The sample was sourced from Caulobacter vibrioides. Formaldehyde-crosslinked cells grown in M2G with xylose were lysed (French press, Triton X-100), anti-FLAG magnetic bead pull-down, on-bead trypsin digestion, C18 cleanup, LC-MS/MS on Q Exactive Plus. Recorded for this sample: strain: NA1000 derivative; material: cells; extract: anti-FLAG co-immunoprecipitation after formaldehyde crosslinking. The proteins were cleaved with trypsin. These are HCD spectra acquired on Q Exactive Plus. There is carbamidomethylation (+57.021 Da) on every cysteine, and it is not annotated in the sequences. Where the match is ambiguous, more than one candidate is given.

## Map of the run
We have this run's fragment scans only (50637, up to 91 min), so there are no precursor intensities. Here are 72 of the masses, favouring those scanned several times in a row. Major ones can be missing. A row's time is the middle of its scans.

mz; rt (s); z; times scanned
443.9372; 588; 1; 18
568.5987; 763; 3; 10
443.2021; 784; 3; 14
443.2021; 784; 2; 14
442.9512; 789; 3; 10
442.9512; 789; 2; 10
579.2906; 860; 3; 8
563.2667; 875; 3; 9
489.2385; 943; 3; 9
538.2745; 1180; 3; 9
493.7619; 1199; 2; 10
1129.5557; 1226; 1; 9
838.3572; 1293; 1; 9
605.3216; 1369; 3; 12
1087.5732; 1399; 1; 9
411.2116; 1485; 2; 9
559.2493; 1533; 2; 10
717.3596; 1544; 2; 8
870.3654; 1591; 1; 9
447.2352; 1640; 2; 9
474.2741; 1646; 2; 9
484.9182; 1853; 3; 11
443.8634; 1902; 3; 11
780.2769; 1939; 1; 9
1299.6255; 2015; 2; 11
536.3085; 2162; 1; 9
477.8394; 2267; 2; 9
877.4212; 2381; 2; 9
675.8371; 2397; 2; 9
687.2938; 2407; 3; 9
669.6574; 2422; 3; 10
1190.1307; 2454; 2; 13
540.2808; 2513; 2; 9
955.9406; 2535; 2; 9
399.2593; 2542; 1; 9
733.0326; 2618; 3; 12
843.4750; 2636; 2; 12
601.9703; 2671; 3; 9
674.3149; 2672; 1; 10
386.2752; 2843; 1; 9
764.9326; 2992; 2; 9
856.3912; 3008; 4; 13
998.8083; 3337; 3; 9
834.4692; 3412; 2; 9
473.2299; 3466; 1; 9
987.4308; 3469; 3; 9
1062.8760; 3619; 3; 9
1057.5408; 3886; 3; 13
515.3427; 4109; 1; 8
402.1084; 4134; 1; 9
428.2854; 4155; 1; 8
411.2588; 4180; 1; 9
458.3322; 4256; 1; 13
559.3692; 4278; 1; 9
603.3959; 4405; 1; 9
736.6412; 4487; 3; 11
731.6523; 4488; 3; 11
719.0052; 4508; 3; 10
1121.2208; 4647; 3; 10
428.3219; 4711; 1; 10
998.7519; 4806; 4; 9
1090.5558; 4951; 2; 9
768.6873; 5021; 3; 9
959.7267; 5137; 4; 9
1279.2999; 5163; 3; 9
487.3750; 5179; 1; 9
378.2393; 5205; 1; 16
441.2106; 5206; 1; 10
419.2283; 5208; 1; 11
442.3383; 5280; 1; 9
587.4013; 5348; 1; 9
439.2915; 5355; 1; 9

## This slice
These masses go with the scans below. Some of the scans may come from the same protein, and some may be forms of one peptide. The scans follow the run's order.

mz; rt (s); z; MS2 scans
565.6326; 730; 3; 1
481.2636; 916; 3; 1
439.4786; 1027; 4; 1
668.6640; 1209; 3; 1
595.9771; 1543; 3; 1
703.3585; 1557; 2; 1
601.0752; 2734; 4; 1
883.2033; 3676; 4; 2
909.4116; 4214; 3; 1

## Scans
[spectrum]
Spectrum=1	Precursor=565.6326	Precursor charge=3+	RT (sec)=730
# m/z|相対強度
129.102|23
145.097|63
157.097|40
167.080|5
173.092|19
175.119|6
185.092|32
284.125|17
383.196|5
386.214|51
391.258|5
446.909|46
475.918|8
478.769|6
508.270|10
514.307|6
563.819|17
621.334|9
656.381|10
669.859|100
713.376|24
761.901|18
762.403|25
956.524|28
Annotation:
m/z 175.119: y(1)
m/z 386.214: y(4)
m/z 514.307: y(5)
m/z 656.381: y(7)
m/z 956.524: y(10)
m/z 478.769: y(10)^2
m/z 563.819: y(12)^2
m/z 621.334: y(13)^2
m/z 669.859: y(14)^2
m/z 713.376: y(15)^2
m/z 475.918: y(15)^3
m/z 761.901: y(16)^2
m/z 508.270: y(16)^3
m/z 173.092: b(2)
m/z 145.097: a(2)
m/z 129.102: internal VG-CO
m/z 157.097: internal VG
m/z 167.080: internal PS-H2O
m/z 185.092: internal PS
m/z 284.125: internal PDA
m/z 762.403: y(16)^2 isotope
Interpretation: TAPSPDAVGKDAAKPGGR (confidence 99%)
Protein: Uncharacterized protein (CCNA_03970, A0A0H3IWJ9)

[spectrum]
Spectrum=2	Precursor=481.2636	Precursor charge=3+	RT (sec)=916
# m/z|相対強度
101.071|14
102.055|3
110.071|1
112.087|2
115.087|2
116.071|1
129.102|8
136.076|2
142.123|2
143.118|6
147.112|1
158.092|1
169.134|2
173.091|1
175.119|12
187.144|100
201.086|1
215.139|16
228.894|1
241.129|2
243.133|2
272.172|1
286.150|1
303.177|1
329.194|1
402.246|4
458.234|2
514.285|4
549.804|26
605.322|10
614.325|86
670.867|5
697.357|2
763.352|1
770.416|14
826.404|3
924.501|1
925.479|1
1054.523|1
Annotation:
m/z 175.119: y(1)
m/z 303.177: y(2)
m/z 402.246: y(3)
m/z 770.416: y(7)
m/z 514.285: y(9)^2
m/z 549.804: y(10)^2
m/z 614.325: y(11)^2
m/z 670.867: y(12)^2
m/z 215.139: b(2)
m/z 158.092: y(1)-NH3
m/z 286.150: y(2)-NH3
m/z 605.322: y(11)-H2O^2
m/z 187.144: a(2)
m/z 173.091: internal AT
m/z 201.086: internal EA
m/z 243.133: internal LE
m/z 329.194: internal ATR
m/z 458.234: internal EATR
m/z 101.071: imm(Q)
m/z 102.055: imm(E)
m/z 112.087: imm(R-NH3)
Interpretation: TLEATRPAAEVQR (confidence 99%)
Protein: Salicylate hydroxylase (CCNA_00539, A0A0H3C627)

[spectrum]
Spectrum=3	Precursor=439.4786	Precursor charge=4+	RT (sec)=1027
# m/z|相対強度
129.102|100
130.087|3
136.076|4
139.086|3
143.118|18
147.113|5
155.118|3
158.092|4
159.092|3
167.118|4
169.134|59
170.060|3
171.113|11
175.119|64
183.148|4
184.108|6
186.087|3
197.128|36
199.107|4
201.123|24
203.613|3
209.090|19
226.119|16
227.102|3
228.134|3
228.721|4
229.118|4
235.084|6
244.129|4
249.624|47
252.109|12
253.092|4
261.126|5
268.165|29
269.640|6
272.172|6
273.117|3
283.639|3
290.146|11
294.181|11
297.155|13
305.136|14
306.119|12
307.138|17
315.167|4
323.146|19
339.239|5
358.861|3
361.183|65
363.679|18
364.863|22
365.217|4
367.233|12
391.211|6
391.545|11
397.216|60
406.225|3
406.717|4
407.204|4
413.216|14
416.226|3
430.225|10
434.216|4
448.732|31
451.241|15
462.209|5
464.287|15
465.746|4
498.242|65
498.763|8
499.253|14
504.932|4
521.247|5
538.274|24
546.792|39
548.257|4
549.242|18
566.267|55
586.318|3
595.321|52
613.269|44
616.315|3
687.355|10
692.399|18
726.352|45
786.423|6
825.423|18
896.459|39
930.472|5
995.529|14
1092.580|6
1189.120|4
Annotation:
m/z 175.119: y(1)
m/z 290.146: y(2)
m/z 361.183: y(3)
m/z 498.242: y(4)
m/z 249.624: y(4)^2
m/z 613.269: y(5)
m/z 307.138: y(5)^2
m/z 726.352: y(6)
m/z 363.679: y(6)^2
m/z 825.423: y(7)
m/z 413.216: y(7)^2
m/z 896.459: y(8)
m/z 448.732: y(8)^2
m/z 995.529: y(9)
m/z 1092.580: y(10)
m/z 546.792: y(10)^2
m/z 364.863: y(10)^3
m/z 595.321: y(11)^2
m/z 397.216: y(11)^3
m/z 244.129: b(2)
m/z 315.167: b(3)
m/z 566.267: b(5)
m/z 283.639: b(5)^2
m/z 430.225: b(8)^2
m/z 930.472: b(9)
m/z 465.746: b(9)^2
m/z 158.092: y(1)-NH3
m/z 273.117: y(2)-NH3
m/z 538.274: y(10)-NH3^2
m/z 586.318: y(11)-H2O^2
m/z 226.119: b(2)-H2O
m/z 227.102: b(2)-NH3
m/z 297.155: b(3)-H2O
m/z 548.257: b(5)-H2O
m/z 549.242: b(5)-NH3
m/z 143.118: internal VA-CO
m/z 169.134: internal PV-CO
m/z 171.113: internal VA
m/z 186.087: internal AN
m/z 197.128: internal PV
m/z 201.123: internal LD-CO
m/z 229.118: internal LD
m/z 252.109: internal NH
m/z 253.092: internal DH
m/z 268.165: internal PVA
m/z 294.181: internal PPV
m/z 323.146: internal ANH
m/z 365.217: internal PPVA
m/z 367.233: internal PVAV
m/z 451.241: internal KANH
m/z 464.287: internal PPVAV
Interpretation: DKANHPPVAVLDHADR (confidence 98%)
Protein: Salicylate hydroxylase (CCNA_00539, A0A0H3C627)

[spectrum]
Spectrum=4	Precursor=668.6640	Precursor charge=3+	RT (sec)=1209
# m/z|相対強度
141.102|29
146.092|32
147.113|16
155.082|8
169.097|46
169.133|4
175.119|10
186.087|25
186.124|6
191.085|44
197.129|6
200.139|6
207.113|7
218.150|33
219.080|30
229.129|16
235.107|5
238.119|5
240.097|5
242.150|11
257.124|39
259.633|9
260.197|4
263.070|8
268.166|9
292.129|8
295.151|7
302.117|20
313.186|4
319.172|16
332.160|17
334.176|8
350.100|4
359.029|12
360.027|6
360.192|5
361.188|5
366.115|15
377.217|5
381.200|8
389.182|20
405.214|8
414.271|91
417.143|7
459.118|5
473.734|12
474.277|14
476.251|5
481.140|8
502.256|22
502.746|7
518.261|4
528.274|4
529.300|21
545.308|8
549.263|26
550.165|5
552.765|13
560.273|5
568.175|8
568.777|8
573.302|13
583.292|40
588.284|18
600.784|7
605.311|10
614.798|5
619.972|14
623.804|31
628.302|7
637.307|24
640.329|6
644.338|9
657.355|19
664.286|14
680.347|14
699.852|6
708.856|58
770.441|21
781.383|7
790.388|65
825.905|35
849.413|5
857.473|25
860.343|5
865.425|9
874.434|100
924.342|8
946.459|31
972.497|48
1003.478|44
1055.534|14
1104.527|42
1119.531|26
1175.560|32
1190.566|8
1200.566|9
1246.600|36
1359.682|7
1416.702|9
Annotation:
m/z 175.119: y(1)
m/z 319.172: y(3)
m/z 549.263: y(5)
m/z 664.286: y(6)
m/z 849.413: y(8)
m/z 946.459: y(9)
m/z 473.734: y(9)^2
m/z 1003.478: y(10)
m/z 1104.527: y(11)
m/z 552.765: y(11)^2
m/z 1175.560: y(12)
m/z 1246.600: y(13)
m/z 623.804: y(13)^2
m/z 1359.682: y(14)
m/z 680.347: y(14)^2
m/z 1416.702: y(15)
m/z 708.856: y(15)^2
m/z 790.388: y(16)^2
m/z 825.905: y(17)^2
m/z 874.434: y(18)^2
m/z 583.292: y(18)^3
m/z 257.124: b(3)
m/z 614.798: y(13)-H2O^2
m/z 699.852: y(15)-H2O^2
m/z 781.383: y(16)-H2O^2
m/z 865.425: y(18)-H2O^2
m/z 240.097: b(3)-NH3
m/z 229.129: a(3)
m/z 141.102: internal PA-CO
m/z 155.082: internal GP
m/z 169.097: internal PA
m/z 186.087: internal GQ
m/z 186.124: internal GK
m/z 207.113: internal AY-CO
m/z 235.107: internal AY
m/z 242.150: internal GLA
m/z 292.129: internal AYG
m/z 313.186: internal GLAA
m/z 332.160: internal PAY
m/z 334.176: internal YGL
m/z 389.182: internal PAYG
m/z 405.214: internal AYGL
m/z 573.302: internal PAYGLA
Interpretation: AGQPAYGLAATGPGKDTEGSR (confidence 99%)
Protein: Salicylate hydroxylase (CCNA_00539, A0A0H3C627)
Probable second peptide in the scan: M[+15.9949]AM[+15.9949]DSLQDPVAK/2 at m/z 669.31, with y(1) 147.113, y(2) 218.150, b(2) 219.080, b(3) 366.115, y(4) 414.271, b(4) 481.140, y(5) 529.300, b(5) 568.175, y(6) 657.355, y(7) 770.441, y(8) 857.473, b(8) 924.342, y(9) 972.497, y(10) 1119.531, y(11) 1190.566

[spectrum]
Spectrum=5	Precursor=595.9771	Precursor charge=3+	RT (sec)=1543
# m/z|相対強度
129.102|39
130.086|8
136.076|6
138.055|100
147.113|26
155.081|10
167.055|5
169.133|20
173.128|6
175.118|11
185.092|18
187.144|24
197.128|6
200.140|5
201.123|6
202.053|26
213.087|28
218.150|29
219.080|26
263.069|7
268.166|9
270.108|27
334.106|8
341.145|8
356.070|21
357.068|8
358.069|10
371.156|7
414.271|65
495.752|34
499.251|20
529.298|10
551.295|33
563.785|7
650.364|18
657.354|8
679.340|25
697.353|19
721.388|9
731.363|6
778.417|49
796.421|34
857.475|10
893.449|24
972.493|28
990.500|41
Annotation:
m/z 175.118: y(1)
m/z 551.295: y(5)
m/z 650.364: y(6)
m/z 778.417: y(8)
m/z 893.449: y(9)
m/z 990.500: y(10)
m/z 495.752: y(10)^2
m/z 499.251: b(5)
m/z 697.353: b(7)
m/z 796.421: b(8)
m/z 972.493: y(10)-H2O
m/z 679.340: b(7)-H2O
m/z 270.108: internal PDG
m/z 341.145: internal PDGA
m/z 371.156: internal PSAD
m/z 136.076: imm(Y)
Interpretation: KPSADPTVPDGAVGYGVR (confidence 99%)
Protein: Probable cytosol aminopeptidase (pepA, Q9A7M9)

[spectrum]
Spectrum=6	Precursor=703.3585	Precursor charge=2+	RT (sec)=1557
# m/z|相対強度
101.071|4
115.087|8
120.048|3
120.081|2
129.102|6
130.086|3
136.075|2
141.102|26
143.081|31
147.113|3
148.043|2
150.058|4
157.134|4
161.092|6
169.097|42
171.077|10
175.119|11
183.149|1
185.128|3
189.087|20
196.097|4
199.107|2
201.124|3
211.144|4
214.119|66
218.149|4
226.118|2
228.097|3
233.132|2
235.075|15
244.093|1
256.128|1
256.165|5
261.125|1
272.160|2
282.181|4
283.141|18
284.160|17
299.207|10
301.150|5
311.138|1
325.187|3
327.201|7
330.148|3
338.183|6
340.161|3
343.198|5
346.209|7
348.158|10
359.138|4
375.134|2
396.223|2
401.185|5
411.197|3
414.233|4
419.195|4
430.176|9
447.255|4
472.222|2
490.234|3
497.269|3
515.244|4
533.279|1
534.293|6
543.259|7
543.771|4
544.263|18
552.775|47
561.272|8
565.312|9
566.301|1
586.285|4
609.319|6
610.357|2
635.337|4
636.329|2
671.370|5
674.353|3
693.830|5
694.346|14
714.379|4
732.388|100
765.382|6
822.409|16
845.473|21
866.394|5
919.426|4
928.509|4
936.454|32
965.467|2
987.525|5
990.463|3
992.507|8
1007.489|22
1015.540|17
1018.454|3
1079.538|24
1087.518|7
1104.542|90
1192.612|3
Annotation:
m/z 175.119: y(1)
m/z 338.183: y(2)
m/z 565.312: y(4)
m/z 694.346: y(5)
m/z 765.382: y(6)
m/z 822.409: y(7)
m/z 936.454: y(8)
m/z 1007.489: y(9)
m/z 1104.542: y(10)
m/z 552.775: y(10)^2
m/z 609.319: y(11)^2
m/z 189.087: b(2)
m/z 919.426: y(8)-NH3
m/z 990.463: y(9)-NH3
m/z 1087.518: y(10)-NH3
m/z 543.771: y(10)-H2O^2
m/z 544.263: y(10)-NH3^2
m/z 171.077: b(2)-H2O
m/z 284.160: b(3)-H2O
m/z 161.092: a(2)
m/z 282.181: internal IPA
m/z 283.141: internal PAN
m/z 340.161: internal PANG
m/z 396.223: internal IPAN
m/z 411.197: internal PANGA
m/z 136.075: imm(Y)
Interpretation: TSIPANGAENIYR (confidence 99%)
Protein: Salicylate hydroxylase (CCNA_00539, A0A0H3C627)

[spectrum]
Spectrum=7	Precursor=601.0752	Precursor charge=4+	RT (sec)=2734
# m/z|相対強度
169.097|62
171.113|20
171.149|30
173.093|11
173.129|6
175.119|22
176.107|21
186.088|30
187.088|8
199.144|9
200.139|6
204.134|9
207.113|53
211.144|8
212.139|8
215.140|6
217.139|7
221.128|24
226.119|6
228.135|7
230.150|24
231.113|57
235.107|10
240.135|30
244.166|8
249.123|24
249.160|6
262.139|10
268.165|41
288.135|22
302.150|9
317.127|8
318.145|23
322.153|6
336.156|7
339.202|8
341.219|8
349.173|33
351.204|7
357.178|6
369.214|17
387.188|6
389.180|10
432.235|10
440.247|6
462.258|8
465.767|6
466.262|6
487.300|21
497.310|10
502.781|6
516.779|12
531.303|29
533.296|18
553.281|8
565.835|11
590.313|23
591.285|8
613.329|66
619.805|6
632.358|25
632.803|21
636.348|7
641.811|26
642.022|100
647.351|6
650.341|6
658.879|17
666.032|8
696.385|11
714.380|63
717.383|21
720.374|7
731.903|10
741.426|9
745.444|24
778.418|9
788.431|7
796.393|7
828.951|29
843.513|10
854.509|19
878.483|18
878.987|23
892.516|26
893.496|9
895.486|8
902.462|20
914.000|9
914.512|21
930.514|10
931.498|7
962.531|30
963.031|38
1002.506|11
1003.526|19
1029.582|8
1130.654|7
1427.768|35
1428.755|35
Annotation:
m/z 262.139: y(2)
m/z 349.173: y(3)
m/z 462.258: y(4)
m/z 533.296: y(5)
m/z 632.358: y(6)
m/z 745.444: y(7)
m/z 892.516: y(8)
m/z 1029.582: y(9)
m/z 1427.768: y(13)
m/z 714.380: y(13)^2
m/z 778.418: y(14)^2
m/z 828.951: y(15)^2
m/z 878.483: y(16)^2
m/z 914.000: y(17)^2
m/z 962.531: y(18)^2
m/z 642.022: y(18)^3
m/z 647.351: b(19)^3
m/z 288.135: b(3)-H2O
m/z 389.180: b(4)-H2O
m/z 240.135: internal APA
m/z 268.165: internal PAV
m/z 318.145: internal SFT-H2O
m/z 336.156: internal SFT
m/z 339.202: internal APAV
m/z 369.214: internal PAVT
m/z 387.188: internal AISD
m/z 497.310: internal PAVTK
m/z 878.987: y(16)^2 isotope
m/z 963.031: y(18)^2 isotope
Interpretation: ASFTAPAVTKPETAHFIVAISDK (confidence 99%)
Protein: Salicylate hydroxylase (CCNA_00539, A0A0H3C627)
Probable second peptide in the scan: KIVSDGNGMNAWVAWR/3 at m/z 601.97, with y(1) 175.119, y(3) 432.235, y(4) 531.303, y(5) 717.383, y(7) 902.462

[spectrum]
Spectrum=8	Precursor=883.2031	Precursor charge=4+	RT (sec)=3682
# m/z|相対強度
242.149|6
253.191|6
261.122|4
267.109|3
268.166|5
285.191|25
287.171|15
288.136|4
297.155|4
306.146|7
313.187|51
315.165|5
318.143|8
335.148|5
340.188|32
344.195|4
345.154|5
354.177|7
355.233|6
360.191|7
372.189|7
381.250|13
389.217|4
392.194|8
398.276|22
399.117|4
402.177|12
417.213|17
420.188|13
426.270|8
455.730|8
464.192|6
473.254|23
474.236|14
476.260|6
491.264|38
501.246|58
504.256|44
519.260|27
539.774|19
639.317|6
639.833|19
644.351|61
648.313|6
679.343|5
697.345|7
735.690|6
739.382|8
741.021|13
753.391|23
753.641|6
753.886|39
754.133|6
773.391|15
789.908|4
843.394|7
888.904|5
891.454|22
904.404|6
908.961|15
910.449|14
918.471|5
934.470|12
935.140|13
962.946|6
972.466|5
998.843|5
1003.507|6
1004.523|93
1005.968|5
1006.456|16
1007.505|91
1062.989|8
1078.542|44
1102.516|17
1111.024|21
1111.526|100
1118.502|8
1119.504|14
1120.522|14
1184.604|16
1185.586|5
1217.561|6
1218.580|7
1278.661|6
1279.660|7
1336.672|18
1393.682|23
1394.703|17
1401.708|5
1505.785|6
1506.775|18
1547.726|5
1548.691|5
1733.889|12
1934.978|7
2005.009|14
Annotation:
m/z 476.260: y(4)
m/z 644.351: y(6)
m/z 773.391: y(7)
m/z 910.449: y(8)
m/z 455.730: y(8)^2
m/z 1007.505: y(9)
m/z 504.256: y(9)^2
m/z 1078.542: y(10)
m/z 539.774: y(10)^2
m/z 360.191: y(10)^3
m/z 1278.661: y(12)
m/z 639.833: y(12)^2
m/z 1393.682: y(13)
m/z 697.345: y(13)^2
m/z 1506.775: y(14)
m/z 753.886: y(14)^2
m/z 1336.672: y(24)^2
m/z 891.454: y(24)^3
m/z 934.470: y(25)^3
m/z 1004.523: y(27)^3
m/z 306.146: b(3)
m/z 420.188: b(5)
m/z 519.260: b(6)
m/z 1185.586: b(12)
m/z 1279.660: y(23)-NH3^2
m/z 288.136: b(3)-H2O
m/z 345.154: b(4)-H2O
m/z 402.177: b(5)-H2O
m/z 501.246: b(6)-H2O
m/z 1934.978: b(18)-H2O
m/z 1003.507: b(19)-H2O^2
m/z 392.194: a(5)
m/z 491.264: a(6)
m/z 267.109: internal HE
m/z 268.166: internal VAP
m/z 315.165: internal TGGV
m/z 340.188: internal PIE
Interpretation: GFTGGVPIEPETRPIWTNAIDTVAPHEPAPFGR (confidence 90%)
Protein: Salicylate hydroxylase (CCNA_00539, A0A0H3C627)
Probable second peptide in the scan: IAAGLPLSFTQDDVVFEGHAIECR/3 at m/z 882.44, with b(4) 313.187, y(2) 335.148, b(5) 426.270, y(3) 464.192, y(5) 648.313, y(9) 1118.502

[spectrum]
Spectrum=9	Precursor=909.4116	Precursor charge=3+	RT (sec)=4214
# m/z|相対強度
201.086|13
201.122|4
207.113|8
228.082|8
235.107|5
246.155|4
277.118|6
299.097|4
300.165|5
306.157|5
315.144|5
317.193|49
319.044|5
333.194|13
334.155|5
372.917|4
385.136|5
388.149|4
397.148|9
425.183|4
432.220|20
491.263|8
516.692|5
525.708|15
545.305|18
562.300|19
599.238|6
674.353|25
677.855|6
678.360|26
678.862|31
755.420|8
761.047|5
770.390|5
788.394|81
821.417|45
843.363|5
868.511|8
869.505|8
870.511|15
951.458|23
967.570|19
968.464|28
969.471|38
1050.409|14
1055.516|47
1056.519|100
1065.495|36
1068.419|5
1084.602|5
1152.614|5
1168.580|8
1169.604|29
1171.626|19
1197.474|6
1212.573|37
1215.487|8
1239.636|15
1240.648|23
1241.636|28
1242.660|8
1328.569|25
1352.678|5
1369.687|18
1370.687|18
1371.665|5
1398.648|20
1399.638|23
Annotation:
m/z 333.194: y(2)
m/z 491.263: y(4)
m/z 562.300: y(5)
m/z 788.394: y(7)
m/z 951.458: y(8)
m/z 1065.495: y(9)
m/z 1212.573: y(10)
m/z 1398.648: y(11)
m/z 397.148: b(4)
m/z 1068.419: b(11)
m/z 1215.487: b(12)
m/z 1328.569: b(13)
m/z 770.390: y(7)-H2O
m/z 1050.409: b(11)-H2O
m/z 525.708: b(11)-H2O^2
m/z 1197.474: b(12)-H2O
m/z 599.238: b(12)-H2O^2
m/z 385.136: internal DPDG
m/z 425.183: internal FNY
Interpretation: GSHDPDGDSLSFLWFNYPEAGTWK (confidence 90%)
Protein: Salicylate hydroxylase (CCNA_00539, A0A0H3C627)
Probable second peptide in the scan: KIAQWQLVDSNAEALSFFELDAAR/3 at m/z 908.13, with y(2) 246.155, y(3) 317.193, y(4) 432.220, y(5) 545.305, b(6) 755.420, y(7) 821.417, b(8) 967.570, y(9) 1055.516, y(11) 1239.636

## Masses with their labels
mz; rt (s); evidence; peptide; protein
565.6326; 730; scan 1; TAPSPDAVGKDAAKPGGR; Uncharacterized protein (A0A0H3IWJ9)
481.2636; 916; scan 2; TLEATRPAAEVQR; Salicylate hydroxylase (A0A0H3C627)
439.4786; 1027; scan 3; DKANHPPVAVLDHADR; Salicylate hydroxylase (A0A0H3C627)
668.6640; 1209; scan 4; AGQPAYGLAATGPGKDTEGSR; Salicylate hydroxylase (A0A0H3C627)
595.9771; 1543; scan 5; KPSADPTVPDGAVGYGVR; pepA
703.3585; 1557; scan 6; TSIPANGAENIYR; Salicylate hydroxylase (A0A0H3C627)
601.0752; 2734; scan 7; ASFTAPAVTKPETAHFIVAISDK; Salicylate hydroxylase (A0A0H3C627)
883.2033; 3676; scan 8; GFTGGVPIEPETRPIWTNAIDTVAPHEPAPFGR; Salicylate hydroxylase (A0A0H3C627)
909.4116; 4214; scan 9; GSHDPDGDSLSFLWFNYPEAGTWK; Salicylate hydroxylase (A0A0H3C627)

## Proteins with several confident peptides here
- Scans 2, 3, 4, 6, 7, 8 and 9: 7 peptides of Salicylate hydroxylase (CCNA_00539, A0A0H3C627). These scans cover residues 117-137, 168-180, 307-339, 378-393 and 408-467 of its 486 residues.